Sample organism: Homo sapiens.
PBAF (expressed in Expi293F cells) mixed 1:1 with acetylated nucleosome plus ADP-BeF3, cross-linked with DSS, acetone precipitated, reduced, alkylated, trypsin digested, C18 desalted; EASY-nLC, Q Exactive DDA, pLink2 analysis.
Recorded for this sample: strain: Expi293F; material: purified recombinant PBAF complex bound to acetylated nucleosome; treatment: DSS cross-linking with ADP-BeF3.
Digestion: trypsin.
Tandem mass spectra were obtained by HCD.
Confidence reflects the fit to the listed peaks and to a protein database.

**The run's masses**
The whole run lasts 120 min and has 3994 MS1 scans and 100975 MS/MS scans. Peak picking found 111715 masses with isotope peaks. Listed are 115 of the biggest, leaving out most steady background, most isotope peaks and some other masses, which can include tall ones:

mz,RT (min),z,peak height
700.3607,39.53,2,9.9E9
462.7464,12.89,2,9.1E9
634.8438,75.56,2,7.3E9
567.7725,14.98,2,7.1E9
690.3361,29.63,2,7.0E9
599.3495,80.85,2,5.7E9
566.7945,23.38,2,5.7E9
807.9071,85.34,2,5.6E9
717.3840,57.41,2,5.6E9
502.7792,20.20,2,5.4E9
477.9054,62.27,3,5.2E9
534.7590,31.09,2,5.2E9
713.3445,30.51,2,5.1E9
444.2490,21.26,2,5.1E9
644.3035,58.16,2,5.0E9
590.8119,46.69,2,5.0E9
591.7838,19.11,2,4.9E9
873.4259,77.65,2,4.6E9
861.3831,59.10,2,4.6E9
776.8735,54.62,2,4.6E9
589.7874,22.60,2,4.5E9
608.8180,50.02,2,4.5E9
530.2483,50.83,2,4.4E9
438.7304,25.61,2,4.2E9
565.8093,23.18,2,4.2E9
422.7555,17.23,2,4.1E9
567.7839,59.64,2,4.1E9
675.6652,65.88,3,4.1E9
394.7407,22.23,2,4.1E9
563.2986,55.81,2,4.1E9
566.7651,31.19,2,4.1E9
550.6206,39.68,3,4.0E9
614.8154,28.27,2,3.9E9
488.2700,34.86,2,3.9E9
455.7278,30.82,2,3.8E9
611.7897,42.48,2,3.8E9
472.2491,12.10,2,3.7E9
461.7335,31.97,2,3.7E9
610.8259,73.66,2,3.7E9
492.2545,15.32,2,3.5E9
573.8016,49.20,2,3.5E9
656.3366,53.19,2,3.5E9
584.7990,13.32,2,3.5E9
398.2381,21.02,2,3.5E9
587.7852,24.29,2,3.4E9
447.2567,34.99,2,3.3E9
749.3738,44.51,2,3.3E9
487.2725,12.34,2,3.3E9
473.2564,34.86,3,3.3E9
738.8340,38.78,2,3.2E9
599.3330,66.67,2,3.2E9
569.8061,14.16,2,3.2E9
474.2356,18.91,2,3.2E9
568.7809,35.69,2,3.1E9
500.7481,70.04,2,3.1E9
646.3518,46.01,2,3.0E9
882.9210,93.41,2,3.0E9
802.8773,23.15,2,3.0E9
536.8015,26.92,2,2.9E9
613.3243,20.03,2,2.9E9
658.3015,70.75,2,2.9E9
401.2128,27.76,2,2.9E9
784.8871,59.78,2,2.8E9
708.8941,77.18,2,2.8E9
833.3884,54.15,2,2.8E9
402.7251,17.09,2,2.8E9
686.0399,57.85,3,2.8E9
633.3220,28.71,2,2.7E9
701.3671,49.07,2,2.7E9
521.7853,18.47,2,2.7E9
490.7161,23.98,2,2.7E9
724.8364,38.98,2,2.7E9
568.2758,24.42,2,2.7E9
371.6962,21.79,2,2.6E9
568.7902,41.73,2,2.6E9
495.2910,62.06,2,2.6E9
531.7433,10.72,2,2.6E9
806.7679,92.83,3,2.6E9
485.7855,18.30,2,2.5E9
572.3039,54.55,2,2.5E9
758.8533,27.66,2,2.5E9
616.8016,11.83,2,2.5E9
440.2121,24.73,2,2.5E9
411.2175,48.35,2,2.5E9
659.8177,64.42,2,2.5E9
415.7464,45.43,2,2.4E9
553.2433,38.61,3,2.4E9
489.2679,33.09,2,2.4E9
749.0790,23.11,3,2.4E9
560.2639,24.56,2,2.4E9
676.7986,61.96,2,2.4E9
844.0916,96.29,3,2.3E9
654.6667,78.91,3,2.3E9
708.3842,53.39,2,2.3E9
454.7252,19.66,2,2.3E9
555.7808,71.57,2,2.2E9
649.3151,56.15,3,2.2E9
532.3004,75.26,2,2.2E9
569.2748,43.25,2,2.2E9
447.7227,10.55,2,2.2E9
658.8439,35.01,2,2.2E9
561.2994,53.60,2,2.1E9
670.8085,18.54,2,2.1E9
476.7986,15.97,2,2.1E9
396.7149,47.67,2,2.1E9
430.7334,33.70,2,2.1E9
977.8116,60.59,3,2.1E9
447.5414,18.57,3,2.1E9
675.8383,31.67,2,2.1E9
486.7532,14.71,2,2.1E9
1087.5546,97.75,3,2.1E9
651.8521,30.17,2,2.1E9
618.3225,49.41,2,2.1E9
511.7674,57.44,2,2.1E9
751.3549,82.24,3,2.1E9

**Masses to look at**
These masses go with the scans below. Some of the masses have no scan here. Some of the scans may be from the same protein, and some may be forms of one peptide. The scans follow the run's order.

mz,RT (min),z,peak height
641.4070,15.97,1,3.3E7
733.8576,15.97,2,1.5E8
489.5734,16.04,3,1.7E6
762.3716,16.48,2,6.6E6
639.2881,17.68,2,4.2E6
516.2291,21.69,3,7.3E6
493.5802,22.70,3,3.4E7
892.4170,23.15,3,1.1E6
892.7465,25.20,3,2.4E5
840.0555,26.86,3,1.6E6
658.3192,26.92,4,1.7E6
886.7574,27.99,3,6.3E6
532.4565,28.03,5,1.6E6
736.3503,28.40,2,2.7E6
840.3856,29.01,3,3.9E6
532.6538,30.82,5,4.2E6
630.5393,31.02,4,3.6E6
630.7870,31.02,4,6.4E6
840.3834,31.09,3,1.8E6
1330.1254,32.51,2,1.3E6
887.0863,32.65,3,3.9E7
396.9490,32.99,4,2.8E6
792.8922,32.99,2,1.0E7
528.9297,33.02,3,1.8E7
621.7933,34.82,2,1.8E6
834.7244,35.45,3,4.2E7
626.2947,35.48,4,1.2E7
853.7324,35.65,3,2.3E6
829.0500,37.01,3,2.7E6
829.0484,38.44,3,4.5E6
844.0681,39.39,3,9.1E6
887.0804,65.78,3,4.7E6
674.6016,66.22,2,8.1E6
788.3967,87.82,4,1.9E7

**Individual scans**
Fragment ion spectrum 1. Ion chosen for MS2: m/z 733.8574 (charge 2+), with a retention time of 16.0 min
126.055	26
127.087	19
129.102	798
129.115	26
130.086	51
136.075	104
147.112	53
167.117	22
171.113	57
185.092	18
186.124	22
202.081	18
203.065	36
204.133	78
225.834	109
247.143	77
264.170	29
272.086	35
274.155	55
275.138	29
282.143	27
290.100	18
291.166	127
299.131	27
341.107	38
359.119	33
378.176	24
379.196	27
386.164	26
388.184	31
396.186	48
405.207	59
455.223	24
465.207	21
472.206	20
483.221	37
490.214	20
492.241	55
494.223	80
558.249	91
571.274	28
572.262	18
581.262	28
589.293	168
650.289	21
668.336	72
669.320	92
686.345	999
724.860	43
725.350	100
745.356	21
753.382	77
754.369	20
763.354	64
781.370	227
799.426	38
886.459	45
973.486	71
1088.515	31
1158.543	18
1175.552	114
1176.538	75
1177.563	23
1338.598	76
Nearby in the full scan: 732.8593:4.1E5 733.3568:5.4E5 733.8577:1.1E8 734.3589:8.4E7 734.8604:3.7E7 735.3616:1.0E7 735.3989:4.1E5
ID: KYSDSSLPPSNSGK (99%)
Source protein: AT-rich interactive domain-containing protein 2 (ARID2, Q68CP9)
Labelled peaks: 129.10 = y1-H2O, 130.09 = y1-NH3, 136.08 = imm. Y, 147.11 = y1, 185.09 = PS internal, 186.12 = y2-H2O, 202.08 = SN internal, 203.07 = SD internal, 204.13 = y2, 264.17 = a2, 274.16 = b2-H2O, 275.14 = b2-NH3, 282.14 = PPS internal, 291.17 = y3, 299.13 = PSN internal, 379.20 = b3, 386.16 = PSNS internal, 388.18 = y4-NH3, 396.19 = PPSN internal, 405.21 = y4, 483.22 = PPSNS internal, 492.24 = y5, 494.22 = b4, 571.27 = y6-H2O, 572.26 = y6-NH3, 581.26 = b5, 589.29 = y6, 668.34 = y7-H2O, 669.32 = y7-NH3, 686.35 = y7, 724.86 = prec-H2O 2+, 725.35 = prec-NH3 2+, 763.35 = b7-H2O, 781.37 = b7, 799.43 = y8, 886.46 = y9, 973.49 = y10, 1088.52 = y11, 1158.54 = b11-H2O, 1175.55 = y12, 1176.54 = b11, 1338.60 = y13

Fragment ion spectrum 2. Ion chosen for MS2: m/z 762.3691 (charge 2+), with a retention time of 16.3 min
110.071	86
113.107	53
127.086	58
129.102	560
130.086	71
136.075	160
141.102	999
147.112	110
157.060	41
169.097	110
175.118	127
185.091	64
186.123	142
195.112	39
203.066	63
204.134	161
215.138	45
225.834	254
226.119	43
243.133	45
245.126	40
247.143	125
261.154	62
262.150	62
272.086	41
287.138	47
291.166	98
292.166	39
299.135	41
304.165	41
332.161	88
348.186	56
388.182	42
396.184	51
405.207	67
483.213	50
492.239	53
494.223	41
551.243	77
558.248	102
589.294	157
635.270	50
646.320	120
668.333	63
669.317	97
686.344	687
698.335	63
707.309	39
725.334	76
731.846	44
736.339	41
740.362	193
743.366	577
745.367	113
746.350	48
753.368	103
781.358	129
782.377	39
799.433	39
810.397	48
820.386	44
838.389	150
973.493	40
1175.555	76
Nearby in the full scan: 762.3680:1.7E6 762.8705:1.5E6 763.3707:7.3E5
ID: K(+57.02)YSDSSLPPSNSGK (40%); else (+57.02)-KYSDSSLPPSNSGK (30%)
Source protein: AT-rich interactive domain-containing protein 2 (ARID2, Q68CP9), if the peptide is right
Labelled peaks, taking the likeliest candidate: 129.10 = y1-H2O, 130.09 = y1-NH3, 136.08 = imm. Y, 147.11 = y1, 186.12 = y2-H2O, 204.13 = y2, 291.17 = y3, 299.14 = PSN internal, 332.16 = b2-NH3, 388.18 = y4-NH3, 396.18 = PPSN internal, 405.21 = y4, 492.24 = y5, 551.24 = b4, 589.29 = y6, 668.33 = y7-H2O, 669.32 = y7-NH3, 686.34 = y7, 707.31 = b6-H2O, 753.37 = prec-H2O 2+, 799.43 = y8, 810.40 = a7, 820.39 = b7-H2O, 838.39 = b7, 973.49 = y10, 1175.56 = y12

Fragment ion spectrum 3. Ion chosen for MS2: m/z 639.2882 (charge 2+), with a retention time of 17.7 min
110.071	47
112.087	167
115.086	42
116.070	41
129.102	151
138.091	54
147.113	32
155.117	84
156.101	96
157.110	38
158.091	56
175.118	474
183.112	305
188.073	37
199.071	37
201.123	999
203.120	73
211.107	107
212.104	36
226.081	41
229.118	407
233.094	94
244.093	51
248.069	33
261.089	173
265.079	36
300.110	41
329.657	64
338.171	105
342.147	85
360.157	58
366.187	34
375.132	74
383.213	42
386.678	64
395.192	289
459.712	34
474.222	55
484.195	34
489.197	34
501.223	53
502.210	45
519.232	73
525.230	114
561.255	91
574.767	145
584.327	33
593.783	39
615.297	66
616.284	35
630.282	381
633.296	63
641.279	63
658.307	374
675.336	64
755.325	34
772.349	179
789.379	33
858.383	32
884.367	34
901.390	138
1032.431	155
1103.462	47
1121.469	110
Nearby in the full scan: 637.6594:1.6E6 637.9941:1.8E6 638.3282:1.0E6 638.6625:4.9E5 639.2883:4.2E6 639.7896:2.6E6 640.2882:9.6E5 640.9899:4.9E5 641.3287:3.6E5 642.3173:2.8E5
ID: EVMENPSC(+57.02)RR (99%)
Source protein: AT-rich interactive domain-containing protein 2 (ARID2, Q68CP9)
Labelled peaks: 112.09 = imm. R-NH3, 158.09 = y1-NH3, 175.12 = y1, 201.12 = a2, 211.11 = b2-H2O, 212.10 = NP internal, 226.08 = EN-H2O internal, 229.12 = b2, 233.09 = ME-CO internal, 244.09 = EN internal, 248.07 = SC(+57.02) internal, 261.09 = ME internal, 329.66 = y5-NH3 2+, 338.17 = y5 2+, 342.15 = b3-H2O, 360.16 = b3, 375.13 = MEN internal, 386.68 = y6-NH3 2+, 395.19 = y6 2+, 459.71 = y7 2+, 474.22 = y3-NH3, 489.20 = b4, 501.22 = PSC(+57.02)R internal, 525.23 = y8 2+, 561.26 = y4-NH3, 574.77 = y9 2+, 630.28 = prec-H2O 2+, 658.31 = y5-NH3, 675.34 = y5, 772.35 = y6-NH3, 789.38 = y6, 901.39 = y7-NH3, 1032.43 = y8-NH3, 1103.46 = b9

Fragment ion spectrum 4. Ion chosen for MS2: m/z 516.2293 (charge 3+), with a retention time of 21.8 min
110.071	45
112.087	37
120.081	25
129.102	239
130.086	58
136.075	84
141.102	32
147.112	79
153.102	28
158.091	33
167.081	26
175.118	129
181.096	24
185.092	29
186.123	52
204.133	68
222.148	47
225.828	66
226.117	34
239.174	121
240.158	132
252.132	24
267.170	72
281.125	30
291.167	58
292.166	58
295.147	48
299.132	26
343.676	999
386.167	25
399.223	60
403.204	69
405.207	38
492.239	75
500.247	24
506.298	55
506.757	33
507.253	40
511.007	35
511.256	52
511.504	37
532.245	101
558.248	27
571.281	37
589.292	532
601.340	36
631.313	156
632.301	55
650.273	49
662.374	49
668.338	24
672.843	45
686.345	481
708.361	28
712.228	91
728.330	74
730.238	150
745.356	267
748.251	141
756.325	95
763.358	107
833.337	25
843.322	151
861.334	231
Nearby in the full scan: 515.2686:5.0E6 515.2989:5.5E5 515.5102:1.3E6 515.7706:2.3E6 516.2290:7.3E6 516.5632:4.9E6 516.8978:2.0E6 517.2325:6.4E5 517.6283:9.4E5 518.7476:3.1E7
Compared with scan 1, this peptide measures about 79.97 Da heavier. The peaks in common include scan 1's y1, y2, y3, y4, y5, y6 and y7. Moved by the same mass: that scan's b7 to 861.33.
ID: KYS(+79.97)DSSLPPSNSGK (70%); else KYSDS(+79.97)SLPPSNSGK (25%)
Source protein: AT-rich interactive domain-containing protein 2 (ARID2, Q68CP9)
Labelled peaks, taking the likeliest candidate: 129.10 = y1-H2O, 130.09 = y1-NH3, 136.08 = imm. Y, 147.11 = y1, 167.08 = PS-H2O internal, 181.10 = b3-H3PO4 2+, 185.09 = PS internal, 186.12 = y2-H2O, 204.13 = y2, 281.13 = PSN-H2O internal, 291.17 = y3, 292.17 = b2, 295.15 = y6 2+, 299.13 = PSN internal, 343.68 = y7 2+, 386.17 = PSNS internal, 405.21 = y4, 492.24 = y5, 571.28 = y6-H2O, 589.29 = y6, 650.27 = b6-H3PO4, 668.34 = y7-H2O, 686.35 = y7, 730.24 = b6-H2O, 748.25 = b6, 763.36 = b7-H3PO4, 833.34 = a7, 843.32 = b7-H2O, 861.33 = b7

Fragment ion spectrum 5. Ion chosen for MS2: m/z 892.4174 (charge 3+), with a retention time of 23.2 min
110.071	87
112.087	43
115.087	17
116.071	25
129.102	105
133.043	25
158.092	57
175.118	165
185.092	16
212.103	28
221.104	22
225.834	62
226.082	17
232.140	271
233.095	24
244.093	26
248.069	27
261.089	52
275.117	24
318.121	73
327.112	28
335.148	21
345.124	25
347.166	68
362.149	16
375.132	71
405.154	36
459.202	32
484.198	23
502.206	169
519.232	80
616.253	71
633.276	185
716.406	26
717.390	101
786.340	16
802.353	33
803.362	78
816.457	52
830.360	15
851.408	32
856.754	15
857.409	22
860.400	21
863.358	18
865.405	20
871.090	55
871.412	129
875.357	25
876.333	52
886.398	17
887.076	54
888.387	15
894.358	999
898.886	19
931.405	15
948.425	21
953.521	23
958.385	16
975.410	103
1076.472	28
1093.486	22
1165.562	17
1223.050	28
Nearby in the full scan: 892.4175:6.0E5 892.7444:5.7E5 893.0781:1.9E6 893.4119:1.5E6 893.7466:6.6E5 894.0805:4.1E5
ID: RGATNTSNGDTKENEM(+15.99)HVGSLLN(+0.98)GR (80%); else RGATNTSN(+0.98)GDTKENEM(+15.99)HVGSLLNGR (5%)
Source protein: AT-rich interactive domain-containing protein 2 (ARID2, Q68CP9)
Labelled peaks, taking the likeliest candidate: 110.07 = imm. H, 112.09 = imm. R-NH3, 158.09 = y1-NH3, 175.12 = y1, 232.14 = y2, 347.17 = y3, 717.39 = y7, 816.46 = y8, 851.41 = y15 2+, 871.09 = prec-CH4SO 3+, 953.52 = y9, 1223.05 = y23-NH3 2+

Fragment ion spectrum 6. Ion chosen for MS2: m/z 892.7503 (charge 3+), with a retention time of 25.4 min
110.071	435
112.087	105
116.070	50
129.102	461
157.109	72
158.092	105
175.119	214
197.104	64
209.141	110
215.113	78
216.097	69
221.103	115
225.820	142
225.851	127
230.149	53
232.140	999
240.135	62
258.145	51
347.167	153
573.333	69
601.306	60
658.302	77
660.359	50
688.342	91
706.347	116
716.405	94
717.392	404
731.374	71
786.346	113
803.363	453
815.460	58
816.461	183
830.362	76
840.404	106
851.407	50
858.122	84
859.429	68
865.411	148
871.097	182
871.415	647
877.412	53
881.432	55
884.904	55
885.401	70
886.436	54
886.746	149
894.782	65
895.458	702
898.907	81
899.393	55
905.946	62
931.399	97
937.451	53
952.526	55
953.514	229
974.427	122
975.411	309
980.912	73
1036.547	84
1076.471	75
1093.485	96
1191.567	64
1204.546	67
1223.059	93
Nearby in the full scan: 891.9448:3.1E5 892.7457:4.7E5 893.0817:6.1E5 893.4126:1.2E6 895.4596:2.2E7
ID: RGATNTSNGDTKENEM(+15.99)HVGSLLN(+0.98)GR isolated at M+1 (85%)
Source protein: AT-rich interactive domain-containing protein 2 (ARID2, Q68CP9)
Labelled peaks: 110.07 = imm. H, 112.09 = imm. R-NH3, 157.11 = y1-H2O, 158.09 = y1-NH3, 175.12 = y1, 197.10 = b2-NH3, 215.11 = y2-NH3, 232.14 = y2, 240.14 = GSL-H2O internal, 258.15 = GSL internal, 347.17 = y3, 573.33 = y5, 601.31 = b6, 658.30 = b13-NH3 2+, 660.36 = y6, 688.34 = b7, 717.39 = y7, 816.46 = y8, 851.41 = y15 2+, 886.75 = prec-NH3 3+, 937.45 = y17 2+, 953.51 = y9, 974.43 = b10, 1036.55 = y10-CH4SO, 1223.06 = y23-NH3 2+

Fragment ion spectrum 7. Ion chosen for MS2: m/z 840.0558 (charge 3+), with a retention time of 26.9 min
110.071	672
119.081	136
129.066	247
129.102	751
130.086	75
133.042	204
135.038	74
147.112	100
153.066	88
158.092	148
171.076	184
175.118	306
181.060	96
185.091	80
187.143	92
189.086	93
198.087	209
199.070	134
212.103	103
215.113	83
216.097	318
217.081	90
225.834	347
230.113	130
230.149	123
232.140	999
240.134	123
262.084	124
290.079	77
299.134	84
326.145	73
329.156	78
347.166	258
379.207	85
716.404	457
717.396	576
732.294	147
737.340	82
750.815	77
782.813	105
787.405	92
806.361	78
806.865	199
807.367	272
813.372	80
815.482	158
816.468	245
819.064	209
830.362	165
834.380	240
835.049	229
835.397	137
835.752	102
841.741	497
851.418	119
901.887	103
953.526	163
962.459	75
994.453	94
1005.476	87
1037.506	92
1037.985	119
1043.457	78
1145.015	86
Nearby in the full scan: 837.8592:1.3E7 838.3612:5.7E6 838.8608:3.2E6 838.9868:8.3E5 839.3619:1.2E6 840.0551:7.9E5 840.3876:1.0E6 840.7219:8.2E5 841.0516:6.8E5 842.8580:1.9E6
ID: GATNTSNGDTKENEM(+15.99)HVGSLLNGR (90%)
Source protein: AT-rich interactive domain-containing protein 2 (ARID2, Q68CP9)
Labelled peaks: 110.07 = imm. H, 129.07 = b2, 158.09 = y1-NH3, 175.12 = y1, 212.10 = b3-H2O, 215.11 = y2-NH3, 230.11 = b3, 232.14 = y2, 326.15 = b4-H2O, 329.16 = y3-NH3, 716.40 = y7, 834.38 = prec-NH3 3+, 901.89 = b17 2+

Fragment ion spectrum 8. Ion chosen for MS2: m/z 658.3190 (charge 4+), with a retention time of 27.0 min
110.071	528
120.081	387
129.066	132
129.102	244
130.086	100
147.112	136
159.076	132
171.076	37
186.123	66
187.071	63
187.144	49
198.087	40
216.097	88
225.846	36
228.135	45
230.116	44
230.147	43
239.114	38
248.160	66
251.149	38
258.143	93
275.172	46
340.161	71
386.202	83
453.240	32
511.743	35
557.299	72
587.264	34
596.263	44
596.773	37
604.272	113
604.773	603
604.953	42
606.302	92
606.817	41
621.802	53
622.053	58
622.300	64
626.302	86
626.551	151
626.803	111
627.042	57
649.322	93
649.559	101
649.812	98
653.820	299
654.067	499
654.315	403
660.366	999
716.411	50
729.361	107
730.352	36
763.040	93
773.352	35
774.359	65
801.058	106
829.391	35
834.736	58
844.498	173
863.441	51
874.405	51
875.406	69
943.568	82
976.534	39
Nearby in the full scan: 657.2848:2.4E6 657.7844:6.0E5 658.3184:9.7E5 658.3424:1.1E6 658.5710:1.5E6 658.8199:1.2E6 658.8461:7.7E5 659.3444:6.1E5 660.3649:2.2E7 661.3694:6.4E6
ID: GATNTSNGDTKENEMHVGSLLNGRK (90%)
Source protein: AT-rich interactive domain-containing protein 2 (ARID2, Q68CP9)
Labelled peaks: 110.07 = imm. H, 129.07 = b2, 129.10 = y1-H2O, 130.09 = y1-NH3, 147.11 = y1, 230.12 = b3, 258.14 = GSL internal, 596.26 = b17 3+, 626.30 = y23 4+, 626.55 = y23 4+ iso1, 626.80 = y23 4+ iso2, 653.82 = prec-H2O 4+, 654.07 = prec-NH3 4+, 654.32 = prec-NH3 4+ iso1, 729.36 = y20 3+, 763.04 = y21 3+, 801.06 = y22 3+, 834.74 = y23 3+, 844.50 = y8, 943.57 = y9

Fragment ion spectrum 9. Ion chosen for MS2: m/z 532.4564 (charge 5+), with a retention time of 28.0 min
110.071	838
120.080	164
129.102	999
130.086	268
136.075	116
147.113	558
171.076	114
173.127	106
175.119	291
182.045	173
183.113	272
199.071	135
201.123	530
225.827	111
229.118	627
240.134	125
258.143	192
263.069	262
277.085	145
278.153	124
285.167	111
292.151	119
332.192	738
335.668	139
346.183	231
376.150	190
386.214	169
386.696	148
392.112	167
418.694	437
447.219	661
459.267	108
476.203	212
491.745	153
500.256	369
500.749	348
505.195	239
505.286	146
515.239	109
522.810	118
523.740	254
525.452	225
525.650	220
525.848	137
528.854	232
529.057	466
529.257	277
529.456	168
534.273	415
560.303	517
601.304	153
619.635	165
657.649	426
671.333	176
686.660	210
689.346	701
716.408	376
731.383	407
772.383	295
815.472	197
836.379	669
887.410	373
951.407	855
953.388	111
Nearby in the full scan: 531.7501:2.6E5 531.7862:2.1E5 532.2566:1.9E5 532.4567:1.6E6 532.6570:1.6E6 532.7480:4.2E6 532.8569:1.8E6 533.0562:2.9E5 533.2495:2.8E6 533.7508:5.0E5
ID: RGATNTSNGDTKENEMHVGSLLNGR (90%)
Source protein: AT-rich interactive domain-containing protein 2 (ARID2, Q68CP9)
Labelled peaks: 110.07 = imm. H, 175.12 = y1, 240.13 = GSL-H2O internal, 258.14 = GSL internal, 285.17 = b3, 292.15 = b6-H2O 2+, 335.67 = b7-H2O 2+, 346.18 = y3, 386.21 = b4, 459.27 = y4, 500.26 = b5, 528.85 = prec-H2O 5+, 529.06 = prec-NH3 5+, 529.26 = prec-NH3 5+ iso1, 529.46 = prec-NH3 5+ iso2, 601.30 = b6, 619.64 = y17 3+, 657.65 = y18 3+, 686.66 = y19 3+, 716.41 = y7, 815.47 = y8
Apparently also in the isolation window: LDM(+15.99)EIDGQK/2 at m/z 532.75, with 147.11 = y1, 229.12 = b2, 332.19 = y3, 376.15 = b3, 447.22 = y4, 505.20 = b4, 560.30 = y5, 689.35 = y6, 836.38 = y7, 951.41 = y8

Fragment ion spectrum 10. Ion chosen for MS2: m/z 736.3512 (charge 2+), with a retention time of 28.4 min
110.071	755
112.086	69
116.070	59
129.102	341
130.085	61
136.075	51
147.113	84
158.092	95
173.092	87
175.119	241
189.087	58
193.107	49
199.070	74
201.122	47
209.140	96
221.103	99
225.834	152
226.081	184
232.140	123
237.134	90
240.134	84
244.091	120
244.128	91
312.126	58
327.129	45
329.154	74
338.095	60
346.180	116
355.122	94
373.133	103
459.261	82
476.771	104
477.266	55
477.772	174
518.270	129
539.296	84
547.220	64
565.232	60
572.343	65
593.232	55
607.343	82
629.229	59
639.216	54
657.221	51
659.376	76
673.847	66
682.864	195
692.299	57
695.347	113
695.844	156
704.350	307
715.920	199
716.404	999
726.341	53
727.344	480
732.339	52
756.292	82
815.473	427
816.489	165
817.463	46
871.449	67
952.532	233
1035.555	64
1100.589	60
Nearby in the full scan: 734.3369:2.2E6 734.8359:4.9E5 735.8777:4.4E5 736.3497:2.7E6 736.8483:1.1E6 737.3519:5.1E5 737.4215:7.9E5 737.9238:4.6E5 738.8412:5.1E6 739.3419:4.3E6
Against scan 7, this peptide measures about 1046.46 Da lighter. The peaks in common include that scan's y1, y2 and y7.
ID: ENEM(+15.99)HVGSLLNGR (99%)
Source protein: AT-rich interactive domain-containing protein 2 (ARID2, Q68CP9)
Labelled peaks: 110.07 = imm. H, 112.09 = imm. R-NH3, 158.09 = y1-NH3, 175.12 = y1, 201.12 = SL internal, 209.14 = HV-CO internal, 226.08 = b2-H2O, 232.14 = y2, 237.13 = HV internal, 244.09 = b2, 244.13 = VGS internal, 329.15 = y3-NH3, 346.18 = y3, 355.12 = b3-H2O, 373.13 = b3, 459.26 = y4, 476.77 = y9 2+, 572.34 = y5, 629.23 = a5, 639.22 = b5-H2O, 657.22 = b5, 659.38 = y6, 692.30 = b6-CH4SO, 704.35 = prec-CH4SO 2+, 716.40 = y7, 727.34 = prec-H2O 2+, 756.29 = b6, 815.47 = y8, 952.53 = y9, 1035.56 = y10-CH4SO

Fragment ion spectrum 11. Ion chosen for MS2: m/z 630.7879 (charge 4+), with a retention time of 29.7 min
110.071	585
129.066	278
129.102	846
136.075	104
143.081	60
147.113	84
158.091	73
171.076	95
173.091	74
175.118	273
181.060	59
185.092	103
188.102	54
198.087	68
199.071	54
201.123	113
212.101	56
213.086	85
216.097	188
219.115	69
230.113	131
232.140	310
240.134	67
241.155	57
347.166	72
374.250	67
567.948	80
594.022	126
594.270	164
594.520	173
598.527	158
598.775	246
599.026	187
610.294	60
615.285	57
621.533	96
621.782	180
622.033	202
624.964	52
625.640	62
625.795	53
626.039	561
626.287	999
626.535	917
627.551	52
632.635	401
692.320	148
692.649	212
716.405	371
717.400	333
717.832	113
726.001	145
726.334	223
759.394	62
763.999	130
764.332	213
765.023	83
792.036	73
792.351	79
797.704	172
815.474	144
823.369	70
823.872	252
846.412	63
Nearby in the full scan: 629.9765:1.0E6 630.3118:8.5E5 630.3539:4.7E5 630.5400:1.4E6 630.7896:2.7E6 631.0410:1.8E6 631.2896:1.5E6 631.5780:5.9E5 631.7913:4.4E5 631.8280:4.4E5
ID: GATNTSN(+0.98)GDTKENEM(+15.99)HVGSLLNGR isolated at M+1 (55%); else GATNTSNGDTKEN(+0.98)EM(+15.99)HVGSLLNGR isolated at M+1 (10%); else GATN(+0.98)TSNGDTKENEM(+15.99)HVGSLLNGR isolated at M+1 (5%)
Source protein: AT-rich interactive domain-containing protein 2 (ARID2, Q68CP9), if the peptide is right
Labelled peaks, taking the likeliest candidate: 110.07 = imm. H, 129.07 = b2, 158.09 = y1-NH3, 175.12 = y1, 212.10 = b3-H2O, 230.11 = b3, 232.14 = y2, 598.53 = y22 4+, 598.78 = y22 4+ iso1, 599.03 = y22 4+ iso2, 624.96 = y17 3+, 626.04 = prec-H2O 4+, 626.29 = prec-NH3 4+, 626.54 = prec-NH3 4+ iso1, 692.32 = y19 3+, 692.65 = y19 3+ iso1, 716.41 = y7, 726.00 = y20 3+, 726.33 = y20 3+ iso1, 797.70 = y22 3+, 815.47 = y8

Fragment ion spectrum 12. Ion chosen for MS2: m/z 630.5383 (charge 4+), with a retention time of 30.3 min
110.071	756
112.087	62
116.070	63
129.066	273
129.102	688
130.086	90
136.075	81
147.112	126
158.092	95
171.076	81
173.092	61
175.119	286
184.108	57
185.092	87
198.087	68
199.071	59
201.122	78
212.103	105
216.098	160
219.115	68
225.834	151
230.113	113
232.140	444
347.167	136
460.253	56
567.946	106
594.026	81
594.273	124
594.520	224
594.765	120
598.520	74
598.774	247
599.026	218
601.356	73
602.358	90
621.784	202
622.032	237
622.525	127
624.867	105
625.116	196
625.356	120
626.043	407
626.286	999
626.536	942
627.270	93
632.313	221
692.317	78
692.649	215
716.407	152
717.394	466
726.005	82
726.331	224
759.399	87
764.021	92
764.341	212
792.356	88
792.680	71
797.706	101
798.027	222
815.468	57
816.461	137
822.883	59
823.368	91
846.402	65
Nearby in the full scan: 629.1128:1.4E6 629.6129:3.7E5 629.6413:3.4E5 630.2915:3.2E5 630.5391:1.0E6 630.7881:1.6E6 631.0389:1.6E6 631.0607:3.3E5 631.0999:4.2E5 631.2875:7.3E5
Against scan 7, this peptide measures about 0.98 Da heavier. Recurring here: that scan's b2, b3, y1 and y2. Shifted by that mass: scan 7's y7 to 717.39.
ID: GATNTSNGDTKENEM(+15.99)HVGSLLN(+0.98)GR (90%)
Source protein: AT-rich interactive domain-containing protein 2 (ARID2, Q68CP9)
Labelled peaks: 110.07 = imm. H, 112.09 = imm. R-NH3, 129.07 = b2, 158.09 = y1-NH3, 173.09 = AT internal, 175.12 = y1, 198.09 = TN-H2O internal, 201.12 = SL internal, 212.10 = b3-H2O, 216.10 = TN internal, 230.11 = b3, 232.14 = y2, 347.17 = y3, 460.25 = y4, 567.95 = y15 3+, 626.04 = prec-H2O 4+, 626.29 = prec-NH3 4+, 626.54 = prec-NH3 4+ iso1, 692.32 = y19 3+, 717.39 = y7, 726.01 = y20 3+, 764.02 = y21 3+, 797.71 = y22 3+, 816.46 = y8

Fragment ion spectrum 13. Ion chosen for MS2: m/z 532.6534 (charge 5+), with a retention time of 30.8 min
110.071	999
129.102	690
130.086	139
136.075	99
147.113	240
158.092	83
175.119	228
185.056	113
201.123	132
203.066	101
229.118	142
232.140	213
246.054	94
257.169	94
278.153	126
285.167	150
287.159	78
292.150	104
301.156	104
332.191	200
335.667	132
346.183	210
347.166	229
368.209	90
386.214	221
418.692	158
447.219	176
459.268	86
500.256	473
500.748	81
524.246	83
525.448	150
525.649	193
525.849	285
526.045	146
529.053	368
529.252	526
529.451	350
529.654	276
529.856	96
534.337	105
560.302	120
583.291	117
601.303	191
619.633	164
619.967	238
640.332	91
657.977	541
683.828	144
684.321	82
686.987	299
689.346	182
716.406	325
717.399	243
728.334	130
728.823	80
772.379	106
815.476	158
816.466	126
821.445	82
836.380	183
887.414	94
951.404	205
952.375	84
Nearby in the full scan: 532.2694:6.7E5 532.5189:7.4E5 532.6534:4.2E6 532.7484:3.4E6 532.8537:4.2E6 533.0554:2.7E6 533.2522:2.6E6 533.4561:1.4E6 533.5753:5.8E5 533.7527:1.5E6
Against scan 9, this peptide measures about 0.98 Da heavier. Shared peaks include scan 9's b5, b6, y1, y3, y4, y7, y8 and y17 3+. Moved by the same mass, divided by the ion's charge: that scan's y18 3+ to 657.98, y19 3+ to 686.99.
ID: RGATNTSN(+0.98)GDTKENEMHVGSLLNGR (70%); else RGATNTSNGDTKEN(+0.98)EMHVGSLLNGR (10%)
Source protein: AT-rich interactive domain-containing protein 2 (ARID2, Q68CP9), if the peptide is right
Labelled peaks, taking the likeliest candidate: 110.07 = imm. H, 158.09 = y1-NH3, 175.12 = y1, 185.06 = SN(+0.98)-H2O internal, 201.12 = SL internal, 203.07 = SN(+0.98) internal, 232.14 = y2, 257.17 = a3, 285.17 = b3, 292.15 = b6-H2O 2+, 301.16 = b6 2+, 335.67 = b7-H2O 2+, 346.18 = y3, 386.21 = b4, 459.27 = y4, 500.26 = b5, 529.05 = prec-H2O 5+, 529.25 = prec-NH3 5+, 529.45 = prec-NH3 5+ iso1, 529.65 = prec-NH3 5+ iso2, 529.86 = prec-NH3 5+ iso3, 583.29 = b6-H2O, 601.30 = b6, 619.63 = y17 3+, 619.97 = y17 3+ iso1, 657.98 = y18 3+, 686.99 = y19 3+, 716.41 = y7, 815.48 = y8

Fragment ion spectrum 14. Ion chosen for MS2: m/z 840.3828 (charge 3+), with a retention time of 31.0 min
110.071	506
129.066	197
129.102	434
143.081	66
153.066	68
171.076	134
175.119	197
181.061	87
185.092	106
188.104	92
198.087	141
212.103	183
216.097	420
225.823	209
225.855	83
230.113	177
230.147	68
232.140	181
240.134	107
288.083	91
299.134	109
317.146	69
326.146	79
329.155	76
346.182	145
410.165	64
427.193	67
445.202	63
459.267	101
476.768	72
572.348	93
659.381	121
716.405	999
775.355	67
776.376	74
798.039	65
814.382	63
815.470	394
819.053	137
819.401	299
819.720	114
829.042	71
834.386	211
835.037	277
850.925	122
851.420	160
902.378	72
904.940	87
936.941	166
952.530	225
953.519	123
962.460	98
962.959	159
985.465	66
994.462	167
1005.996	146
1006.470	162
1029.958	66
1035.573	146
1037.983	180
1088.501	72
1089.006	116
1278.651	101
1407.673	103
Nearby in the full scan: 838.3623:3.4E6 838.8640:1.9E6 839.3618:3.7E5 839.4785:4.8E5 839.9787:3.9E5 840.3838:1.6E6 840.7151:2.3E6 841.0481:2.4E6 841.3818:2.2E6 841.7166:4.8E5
The same neutral mass as scan 12, in a different charge state. A modification may sit on another residue here, which would move the fragments between the two sites. Recurring here: scan 12's b2, b3, y1 and y2.
ID: GATNTSN(+0.98)GDTKENEM(+15.99)HVGSLLNGR (98%)
Source protein: AT-rich interactive domain-containing protein 2 (ARID2, Q68CP9)
Labelled peaks: 110.07 = imm. H, 129.07 = b2, 175.12 = y1, 188.10 = TN-CO internal, 198.09 = TN-H2O internal, 212.10 = b3-H2O, 216.10 = TN internal, 230.11 = b3, 230.15 = TK internal, 232.14 = y2, 288.08 = N(+0.98)GD internal, 299.13 = TNT-H2O internal, 317.15 = TNT internal, 326.15 = b4-H2O, 329.16 = y3-NH3, 346.18 = y3, 427.19 = b5-H2O, 445.20 = b5, 459.27 = y4, 476.77 = y9 2+, 572.35 = y5, 659.38 = y6, 716.41 = y7, 815.47 = y8, 819.05 = prec-CH4SO 3+, 834.39 = prec-H2O 3+, 850.93 = y15 2+, 851.42 = y15 2+ iso1, 902.38 = b17 2+, 904.94 = y17-CH4SO 2+, 936.94 = y17 2+, 952.53 = y9, 962.46 = y18-CH4SO 2+, 962.96 = y18-CH4SO 2+ iso1, 985.47 = y18-H2O 2+, 994.46 = y18 2+, 1035.57 = y10-CH4SO, 1037.98 = y19 2+, 1088.50 = y20 2+, 1089.01 = y20 2+ iso1, 1278.65 = y12-CH4SO

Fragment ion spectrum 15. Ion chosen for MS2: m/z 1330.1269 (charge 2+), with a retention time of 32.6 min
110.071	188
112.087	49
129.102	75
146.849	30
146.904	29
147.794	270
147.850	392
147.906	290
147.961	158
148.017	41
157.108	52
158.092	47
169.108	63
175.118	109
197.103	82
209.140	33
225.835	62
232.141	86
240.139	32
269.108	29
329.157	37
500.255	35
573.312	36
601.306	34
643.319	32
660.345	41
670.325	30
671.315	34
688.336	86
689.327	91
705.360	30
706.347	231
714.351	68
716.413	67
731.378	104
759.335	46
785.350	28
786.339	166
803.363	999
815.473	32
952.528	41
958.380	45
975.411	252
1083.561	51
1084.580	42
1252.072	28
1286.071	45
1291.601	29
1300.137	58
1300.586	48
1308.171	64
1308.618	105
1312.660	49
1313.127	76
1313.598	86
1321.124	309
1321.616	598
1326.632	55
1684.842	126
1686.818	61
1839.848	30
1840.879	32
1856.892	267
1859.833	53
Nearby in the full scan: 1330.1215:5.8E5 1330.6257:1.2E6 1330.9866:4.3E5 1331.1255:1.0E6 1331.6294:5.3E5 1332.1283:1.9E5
Compared with scan 9, this peptide measures about 0.99 Da heavier. Shared peaks include scan 9's b5, b6, y1, y7 and y8.
ID: RGATNTSN(+0.98)GDTKENEMHVGSLLNGR (99%)
Source protein: AT-rich interactive domain-containing protein 2 (ARID2, Q68CP9)
Labelled peaks: 110.07 = imm. H, 112.09 = imm. R-NH3, 157.11 = y1-H2O, 158.09 = y1-NH3, 175.12 = y1, 197.10 = b2-NH3, 232.14 = y2, 269.11 = MH internal, 329.16 = y3-NH3, 500.26 = b5, 573.31 = a6, 601.31 = b6, 660.35 = a7, 670.33 = b7-H2O, 671.32 = b7-NH3, 688.34 = b7, 716.41 = y7, 785.35 = b8-H2O, 786.34 = b8-NH3, 803.36 = b8, 815.47 = y8, 952.53 = y9, 958.38 = b10-NH3, 975.41 = b10, 1083.56 = y10, 1252.07 = y24 2+, 1321.12 = prec-H2O 2+, 1321.62 = prec-NH3 2+, 1684.84 = y15, 1839.85 = y17-NH3, 1856.89 = y17

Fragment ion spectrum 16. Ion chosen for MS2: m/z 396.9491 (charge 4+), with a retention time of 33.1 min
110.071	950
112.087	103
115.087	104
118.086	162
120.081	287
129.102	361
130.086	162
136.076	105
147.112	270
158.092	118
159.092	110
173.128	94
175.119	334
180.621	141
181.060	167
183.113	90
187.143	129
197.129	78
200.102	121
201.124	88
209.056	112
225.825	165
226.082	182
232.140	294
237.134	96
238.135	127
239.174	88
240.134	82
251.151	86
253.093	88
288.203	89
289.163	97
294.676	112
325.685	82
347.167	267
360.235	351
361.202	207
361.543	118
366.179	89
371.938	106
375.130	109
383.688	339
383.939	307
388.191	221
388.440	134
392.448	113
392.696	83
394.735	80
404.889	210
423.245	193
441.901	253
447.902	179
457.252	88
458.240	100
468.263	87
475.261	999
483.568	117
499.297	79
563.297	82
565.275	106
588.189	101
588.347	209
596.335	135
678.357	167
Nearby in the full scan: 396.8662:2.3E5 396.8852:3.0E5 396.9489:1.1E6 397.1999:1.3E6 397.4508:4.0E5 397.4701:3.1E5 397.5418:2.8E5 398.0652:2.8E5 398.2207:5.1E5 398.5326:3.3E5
ID: ENEMHVGSLLN(+0.98)GRK (99%)
Source protein: AT-rich interactive domain-containing protein 2 (ARID2, Q68CP9)
Labelled peaks: 110.07 = imm. H, 112.09 = imm. R-NH3, 129.10 = y1-H2O, 130.09 = y1-NH3, 147.11 = y1, 159.09 = y4 3+, 173.13 = SL-CO internal, 180.62 = y3 2+, 183.11 = SL-H2O internal, 201.12 = SL internal, 226.08 = b2-H2O, 237.13 = HV internal, 238.14 = y4 2+, 294.68 = y5 2+, 360.24 = y3, 375.13 = NEM internal, 392.45 = prec-H2O 4+, 392.70 = prec-NH3 4+, 394.74 = y7 2+, 404.89 = y11 3+, 423.25 = y8 2+, 447.90 = y12 3+, 457.25 = y4-H2O, 475.26 = y4, 588.35 = y5

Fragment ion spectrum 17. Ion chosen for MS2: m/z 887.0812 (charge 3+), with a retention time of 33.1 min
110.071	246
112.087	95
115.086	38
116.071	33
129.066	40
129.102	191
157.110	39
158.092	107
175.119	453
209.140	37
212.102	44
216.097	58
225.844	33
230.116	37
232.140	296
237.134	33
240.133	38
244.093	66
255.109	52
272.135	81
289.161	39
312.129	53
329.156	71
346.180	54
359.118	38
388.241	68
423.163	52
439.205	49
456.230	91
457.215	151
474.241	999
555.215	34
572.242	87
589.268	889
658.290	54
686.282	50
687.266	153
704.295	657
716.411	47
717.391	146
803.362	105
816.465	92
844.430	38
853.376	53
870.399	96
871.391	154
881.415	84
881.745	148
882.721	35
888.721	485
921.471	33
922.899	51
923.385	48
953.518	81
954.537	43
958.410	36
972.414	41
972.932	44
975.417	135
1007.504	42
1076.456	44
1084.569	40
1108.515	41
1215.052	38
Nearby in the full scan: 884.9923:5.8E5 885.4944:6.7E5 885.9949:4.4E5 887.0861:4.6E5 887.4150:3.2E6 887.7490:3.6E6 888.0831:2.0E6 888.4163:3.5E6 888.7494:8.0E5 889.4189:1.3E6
The same neutral mass as scan 15, at another charge. Recurring here: scan 15's b8, b10, y1, y2 and y7.
ID: RGATNTSN(+0.98)GDTKENEMHVGSLLNGR (55%); else RGATN(+0.98)TSNGDTKENEMHVGSLLNGR (10%)
Source protein: AT-rich interactive domain-containing protein 2 (ARID2, Q68CP9), if the peptide is right
Labelled peaks, taking the likeliest candidate: 110.07 = imm. H, 112.09 = imm. R-NH3, 157.11 = y1-H2O, 158.09 = y1-NH3, 175.12 = y1, 232.14 = y2, 329.16 = y3-NH3, 346.18 = y3, 658.29 = b13-H2O 2+, 716.41 = y7, 803.36 = b8, 881.42 = prec-NH3 3+, 881.75 = prec-NH3 3+ iso1, 922.90 = b17 2+, 972.41 = b18 2+, 975.42 = b10, 1076.46 = b11, 1215.05 = y23-NH3 2+

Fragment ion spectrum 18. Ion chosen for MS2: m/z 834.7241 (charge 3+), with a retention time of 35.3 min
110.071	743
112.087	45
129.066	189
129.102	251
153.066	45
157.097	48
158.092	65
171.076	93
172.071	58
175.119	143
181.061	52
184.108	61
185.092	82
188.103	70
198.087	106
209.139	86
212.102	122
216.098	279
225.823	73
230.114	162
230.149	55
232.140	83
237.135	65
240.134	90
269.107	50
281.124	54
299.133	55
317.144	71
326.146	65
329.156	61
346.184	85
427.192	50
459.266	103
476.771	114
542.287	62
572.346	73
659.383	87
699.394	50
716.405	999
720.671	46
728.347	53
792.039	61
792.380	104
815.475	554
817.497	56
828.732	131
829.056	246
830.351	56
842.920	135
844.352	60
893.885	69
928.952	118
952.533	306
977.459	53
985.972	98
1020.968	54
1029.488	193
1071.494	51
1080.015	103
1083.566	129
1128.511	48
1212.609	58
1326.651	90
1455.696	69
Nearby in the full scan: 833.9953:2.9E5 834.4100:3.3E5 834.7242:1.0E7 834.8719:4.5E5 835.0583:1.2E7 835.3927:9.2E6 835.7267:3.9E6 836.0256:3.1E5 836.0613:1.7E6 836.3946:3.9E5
Compared with scan 7, this peptide measures about 16.00 Da lighter. Recurring here: scan 7's b2, b3, y1, y2 and y7. Shifted by that mass, divided by the ion's charge: scan 7's b17 2+ to 893.89.
ID: GATNTSNGDTKENEMHVGSLLNGR (99%)
Source protein: AT-rich interactive domain-containing protein 2 (ARID2, Q68CP9)
Labelled peaks: 110.07 = imm. H, 112.09 = imm. R-NH3, 129.07 = b2, 129.10 = VG-CO internal, 157.10 = VG internal, 158.09 = y1-NH3, 172.07 = NG internal, 175.12 = y1, 188.10 = TN-CO internal, 198.09 = TN-H2O internal, 209.14 = HV-CO internal, 212.10 = b3-H2O, 216.10 = TN internal, 230.11 = b3, 230.15 = TK internal, 232.14 = y2, 237.14 = HV internal, 269.11 = MH internal, 299.13 = TNT-H2O internal, 317.14 = TNT internal, 326.15 = b4-H2O, 329.16 = y3-NH3, 346.18 = y3, 427.19 = b5-H2O, 459.27 = y4, 476.77 = y9 2+, 542.29 = y10 2+, 572.35 = y5, 659.38 = y6, 716.41 = y7, 728.35 = y13 2+, 792.04 = y22 3+, 792.38 = y22 3+ iso1, 815.48 = y8, 828.73 = prec-H2O 3+, 829.06 = prec-NH3 3+, 842.92 = y15 2+, 844.35 = b16 2+, 893.89 = b17 2+, 928.95 = y17 2+, 952.53 = y9, 977.46 = y18-NH3 2+, 985.97 = y18 2+, 1020.97 = y19-NH3 2+, 1029.49 = y19 2+, 1071.49 = y20-NH3 2+, 1080.02 = y20 2+, 1083.57 = y10, 1128.51 = y21-NH3 2+, 1212.61 = y11, 1326.65 = y12, 1455.70 = y13

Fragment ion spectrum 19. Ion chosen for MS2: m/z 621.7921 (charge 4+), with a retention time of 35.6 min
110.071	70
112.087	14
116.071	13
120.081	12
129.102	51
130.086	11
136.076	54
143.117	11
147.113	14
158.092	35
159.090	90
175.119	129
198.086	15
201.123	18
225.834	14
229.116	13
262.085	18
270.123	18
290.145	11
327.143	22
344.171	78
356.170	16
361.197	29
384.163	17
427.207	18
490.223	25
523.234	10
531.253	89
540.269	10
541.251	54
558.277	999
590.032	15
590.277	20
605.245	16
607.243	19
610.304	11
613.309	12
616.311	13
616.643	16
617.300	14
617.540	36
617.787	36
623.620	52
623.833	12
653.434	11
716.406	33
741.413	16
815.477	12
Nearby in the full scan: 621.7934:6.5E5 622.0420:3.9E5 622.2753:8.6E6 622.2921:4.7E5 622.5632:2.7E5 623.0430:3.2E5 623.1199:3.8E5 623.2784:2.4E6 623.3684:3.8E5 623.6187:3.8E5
ID: GATNTSNGD(-18.01)TKENEMHVGSLLNGR (5%); else GATNT(-18.01)SNGDTKENEMHVGSLLNGR (5%); else GAT(-18.01)NTSNGDTKENEMHVGSLLNGR (5%); else GATNTSNGDT(-18.01)KENEMHVGSLLNGR (5%)
Source protein: AT-rich interactive domain-containing protein 2 (ARID2, Q68CP9), if the peptide is right
Labelled peaks, taking the likeliest candidate: 110.07 = imm. H, 112.09 = imm. R-NH3, 158.09 = y1-NH3, 175.12 = y1, 617.30 = prec-H2O 4+, 617.54 = prec-NH3 4+, 617.79 = prec-NH3 4+ iso1, 716.41 = y7, 815.48 = y8

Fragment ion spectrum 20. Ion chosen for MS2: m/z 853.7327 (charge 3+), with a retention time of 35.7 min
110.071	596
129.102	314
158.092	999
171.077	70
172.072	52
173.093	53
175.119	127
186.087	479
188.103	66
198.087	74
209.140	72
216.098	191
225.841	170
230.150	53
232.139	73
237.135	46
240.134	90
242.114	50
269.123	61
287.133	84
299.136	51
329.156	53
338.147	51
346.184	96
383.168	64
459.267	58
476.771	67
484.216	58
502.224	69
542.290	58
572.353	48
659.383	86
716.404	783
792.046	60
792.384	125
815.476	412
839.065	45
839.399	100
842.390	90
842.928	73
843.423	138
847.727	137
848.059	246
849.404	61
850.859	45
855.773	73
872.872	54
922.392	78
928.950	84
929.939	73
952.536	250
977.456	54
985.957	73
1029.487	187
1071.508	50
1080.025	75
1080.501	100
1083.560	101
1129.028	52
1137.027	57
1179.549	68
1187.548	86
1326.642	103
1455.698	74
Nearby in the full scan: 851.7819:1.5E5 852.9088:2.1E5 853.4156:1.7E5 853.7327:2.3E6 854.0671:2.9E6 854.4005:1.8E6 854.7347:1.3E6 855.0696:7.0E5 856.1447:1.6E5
Relative to scan 18, the neutral mass is about 57.03 Da heavier. The peaks in common include scan 18's y10 2+, y12, y13, y15 2+, y17 2+, y18 2+, y19 2+ and y20 2+. Shifted by that mass, divided by the ion's charge: scan 18's b2 to 186.09, b3 to 287.13, b16 2+ to 872.87, b17 2+ to 922.39.
ID: (+57.02)-GATNTSNGDTKENEMHVGSLLNGR (75%)
Source protein: AT-rich interactive domain-containing protein 2 (ARID2, Q68CP9), if the peptide is right
Labelled peaks: 110.07 = imm. H, 158.09 = a2, 172.07 = NG internal, 173.09 = AT internal, 175.12 = y1, 186.09 = b2, 188.10 = TN-CO internal, 198.09 = TN-H2O internal, 209.14 = HV-CO internal, 216.10 = TN internal, 230.15 = TK internal, 232.14 = y2, 237.14 = HV internal, 269.12 = b3-H2O, 287.13 = b3, 329.16 = y3-NH3, 346.18 = y3, 383.17 = b4-H2O, 459.27 = y4, 476.77 = y9 2+, 484.22 = b5-H2O, 502.22 = b5, 542.29 = y10 2+, 572.35 = y5, 659.38 = y6, 716.40 = y7, 815.48 = y8, 842.93 = y15 2+, 843.42 = y15 2+ iso1, 847.73 = prec-H2O 3+, 848.06 = prec-NH3 3+, 872.87 = b16 2+, 922.39 = b17 2+, 928.95 = y17 2+, 952.54 = y9, 977.46 = y18-NH3 2+, 985.96 = y18 2+, 1029.49 = y19 2+, 1071.51 = y20-NH3 2+, 1080.03 = y20 2+, 1083.56 = y10, 1137.03 = y21 2+, 1187.55 = y22 2+, 1326.64 = y12, 1455.70 = y13

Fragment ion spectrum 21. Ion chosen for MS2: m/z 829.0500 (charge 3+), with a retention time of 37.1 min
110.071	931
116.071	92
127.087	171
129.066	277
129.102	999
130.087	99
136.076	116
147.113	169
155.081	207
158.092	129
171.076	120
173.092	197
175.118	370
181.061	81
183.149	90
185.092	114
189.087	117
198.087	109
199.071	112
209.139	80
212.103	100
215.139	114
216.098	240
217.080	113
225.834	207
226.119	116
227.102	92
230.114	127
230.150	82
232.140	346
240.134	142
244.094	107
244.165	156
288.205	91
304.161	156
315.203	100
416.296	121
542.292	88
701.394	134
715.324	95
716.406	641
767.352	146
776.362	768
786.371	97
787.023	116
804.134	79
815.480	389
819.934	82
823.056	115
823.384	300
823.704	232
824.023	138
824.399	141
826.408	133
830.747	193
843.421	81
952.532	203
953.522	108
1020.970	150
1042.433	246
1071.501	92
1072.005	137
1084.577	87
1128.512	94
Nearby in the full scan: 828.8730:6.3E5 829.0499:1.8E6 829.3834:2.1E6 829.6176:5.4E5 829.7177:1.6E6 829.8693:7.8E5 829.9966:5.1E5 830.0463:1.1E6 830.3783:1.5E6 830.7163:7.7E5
ID: GATNTSNGDTKEN(-17.03)EMHVGSLLNGR (20%); else GATNTSN(-17.03)GDTKENEMHVGSLLNGR (20%)
Source protein: AT-rich interactive domain-containing protein 2 (ARID2, Q68CP9), if the peptide is right
Labelled peaks, taking the likeliest candidate: 110.07 = imm. H, 129.07 = b2, 158.09 = y1-NH3, 175.12 = y1, 212.10 = b3-H2O, 230.11 = b3, 232.14 = y2, 542.29 = y10 2+, 716.41 = y7, 815.48 = y8, 823.06 = prec-H2O 3+, 823.38 = prec-NH3 3+, 952.53 = y9, 1020.97 = y19 2+, 1071.50 = y20 2+, 1072.01 = y20 2+ iso1, 1128.51 = y21 2+

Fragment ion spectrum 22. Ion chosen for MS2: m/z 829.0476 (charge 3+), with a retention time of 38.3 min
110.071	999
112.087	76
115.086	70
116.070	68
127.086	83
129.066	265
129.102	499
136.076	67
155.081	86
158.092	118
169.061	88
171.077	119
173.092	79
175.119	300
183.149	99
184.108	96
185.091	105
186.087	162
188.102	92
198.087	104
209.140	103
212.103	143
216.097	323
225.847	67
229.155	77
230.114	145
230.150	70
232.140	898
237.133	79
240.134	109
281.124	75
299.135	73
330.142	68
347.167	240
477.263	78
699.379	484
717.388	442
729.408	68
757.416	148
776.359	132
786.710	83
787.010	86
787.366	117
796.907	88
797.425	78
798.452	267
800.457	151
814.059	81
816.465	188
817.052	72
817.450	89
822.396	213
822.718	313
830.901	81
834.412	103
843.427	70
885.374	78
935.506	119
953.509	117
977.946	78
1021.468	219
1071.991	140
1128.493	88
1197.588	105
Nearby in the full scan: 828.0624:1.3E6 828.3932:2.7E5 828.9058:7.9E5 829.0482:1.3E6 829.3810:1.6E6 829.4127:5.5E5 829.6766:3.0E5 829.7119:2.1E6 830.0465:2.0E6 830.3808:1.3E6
ID: GATNTSNGDTKENEMHVGSLLN(-17.03)GR (35%)
Source protein: AT-rich interactive domain-containing protein 2 (ARID2, Q68CP9), if the peptide is right
Labelled peaks: 110.07 = imm. H, 112.09 = imm. R-NH3, 129.07 = b2, 158.09 = y1-NH3, 175.12 = y1, 212.10 = b3-H2O, 230.11 = b3, 232.14 = y2, 699.38 = y7, 798.45 = y8, 834.41 = y15 2+, 885.37 = b17-NH3 2+, 935.51 = y9

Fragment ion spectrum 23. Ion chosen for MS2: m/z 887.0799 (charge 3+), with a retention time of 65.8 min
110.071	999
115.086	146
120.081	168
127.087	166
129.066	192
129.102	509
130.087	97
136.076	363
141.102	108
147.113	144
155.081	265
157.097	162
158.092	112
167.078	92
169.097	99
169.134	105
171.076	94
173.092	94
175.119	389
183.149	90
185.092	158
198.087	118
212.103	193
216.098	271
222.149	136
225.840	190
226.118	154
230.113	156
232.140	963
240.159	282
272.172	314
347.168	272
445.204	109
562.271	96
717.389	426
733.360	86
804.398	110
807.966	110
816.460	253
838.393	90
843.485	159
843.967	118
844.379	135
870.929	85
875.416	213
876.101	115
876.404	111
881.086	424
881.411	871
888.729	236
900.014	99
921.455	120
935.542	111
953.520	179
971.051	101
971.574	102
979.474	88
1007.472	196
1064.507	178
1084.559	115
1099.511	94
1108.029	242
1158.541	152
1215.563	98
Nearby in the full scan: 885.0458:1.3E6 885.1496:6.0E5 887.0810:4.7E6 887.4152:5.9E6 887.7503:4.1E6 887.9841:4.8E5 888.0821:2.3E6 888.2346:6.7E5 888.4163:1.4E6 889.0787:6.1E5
Compared with scan 9, this peptide measures about 0.97 Da heavier. The peaks in common include that scan's y1. Moved by the same mass: that scan's y7 to 717.39, y8 to 816.46.
ID: RGATNTSNGDTKENEMHVGSLLN(+0.98)GR (85%)
Source protein: AT-rich interactive domain-containing protein 2 (ARID2, Q68CP9)
Labelled peaks: 110.07 = imm. H, 158.09 = y1-NH3, 175.12 = y1, 212.10 = GAT-H2O internal, 230.11 = GAT internal, 232.14 = y2, 347.17 = y3, 717.39 = y7, 816.46 = y8, 881.09 = prec-H2O 3+, 881.41 = prec-NH3 3+, 953.52 = y9, 1084.56 = y10

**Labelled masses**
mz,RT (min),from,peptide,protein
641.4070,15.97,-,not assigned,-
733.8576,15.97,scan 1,KYSDSSLPPSNSGK,ARID2
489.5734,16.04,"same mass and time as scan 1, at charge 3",KYSDSSLPPSNSGK,ARID2
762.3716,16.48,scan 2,K(+57.02)YSDSSLPPSNSGK (only a guess),"ARID2, if the peptide is right"
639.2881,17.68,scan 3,EVMENPSC(+57.02)RR,ARID2
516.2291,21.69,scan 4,KYS(+79.97)DSSLPPSNSGK (site uncertain),ARID2
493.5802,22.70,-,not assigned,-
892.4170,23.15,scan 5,RGATNTSNGDTKENEM(+15.99)HVGSLLN(+0.98)GR (site uncertain),ARID2
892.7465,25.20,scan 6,RGATNTSNGDTKENEM(+15.99)HVGSLLN(+0.98)GR isolated at M+1,ARID2
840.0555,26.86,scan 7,GATNTSNGDTKENEM(+15.99)HVGSLLNGR,ARID2
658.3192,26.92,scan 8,GATNTSNGDTKENEMHVGSLLNGRK,ARID2
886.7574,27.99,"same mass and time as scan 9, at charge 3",RGATNTSNGDTKENEMHVGSLLNGR,ARID2
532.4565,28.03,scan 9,RGATNTSNGDTKENEMHVGSLLNGR,ARID2
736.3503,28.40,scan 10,ENEM(+15.99)HVGSLLNGR,ARID2
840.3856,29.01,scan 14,GATNTSN(+0.98)GDTKENEM(+15.99)HVGSLLNGR,ARID2
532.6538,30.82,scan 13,RGATNTSN(+0.98)GDTKENEMHVGSLLNGR (uncertain),"ARID2, if the peptide is right"
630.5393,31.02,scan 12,GATNTSNGDTKENEM(+15.99)HVGSLLN(+0.98)GR,ARID2
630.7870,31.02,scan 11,GATNTSN(+0.98)GDTKENEM(+15.99)HVGSLLNGR isolated at M+1 (uncertain),"ARID2, if the peptide is right"
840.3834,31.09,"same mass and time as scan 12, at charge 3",GATNTSNGDTKENEM(+15.99)HVGSLLN(+0.98)GR,ARID2
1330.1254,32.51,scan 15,RGATNTSN(+0.98)GDTKENEMHVGSLLNGR,ARID2
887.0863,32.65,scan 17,RGATNTSN(+0.98)GDTKENEMHVGSLLNGR (uncertain),"ARID2, if the peptide is right"
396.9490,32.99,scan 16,ENEMHVGSLLN(+0.98)GRK,ARID2
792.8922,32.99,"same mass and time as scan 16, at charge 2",ENEMHVGSLLN(+0.98)GRK,ARID2
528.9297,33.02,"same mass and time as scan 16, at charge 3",ENEMHVGSLLN(+0.98)GRK,ARID2
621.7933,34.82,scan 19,GATNTSNGD(-18.01)TKENEMHVGSLLNGR (only a guess),"ARID2, if the peptide is right"
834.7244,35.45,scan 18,GATNTSNGDTKENEMHVGSLLNGR,ARID2
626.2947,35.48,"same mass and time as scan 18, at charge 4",GATNTSNGDTKENEMHVGSLLNGR,ARID2
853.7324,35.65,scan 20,(+57.02)-GATNTSNGDTKENEMHVGSLLNGR (uncertain),"ARID2, if the peptide is right"
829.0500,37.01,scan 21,GATNTSNGDTKEN(-17.03)EMHVGSLLNGR (only a guess),"ARID2, if the peptide is right"
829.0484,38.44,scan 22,GATNTSNGDTKENEMHVGSLLN(-17.03)GR (only a guess),"ARID2, if the peptide is right"
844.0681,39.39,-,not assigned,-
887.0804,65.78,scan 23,RGATNTSNGDTKENEMHVGSLLN(+0.98)GR,ARID2
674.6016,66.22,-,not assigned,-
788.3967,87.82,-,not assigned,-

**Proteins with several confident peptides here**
- Scans 1, 3, 4, 5, 6, 7, 8, 9, 10, 12, 14, 15, 16, 18 and 23: 7 peptides of AT-rich interactive domain-containing protein 2 (ARID2, Q68CP9). These scans cover residues 1264-1311 of its 1835 residues. Scans 2, 11, 13, 17, 19, 20, 21 and 22 may belong here too.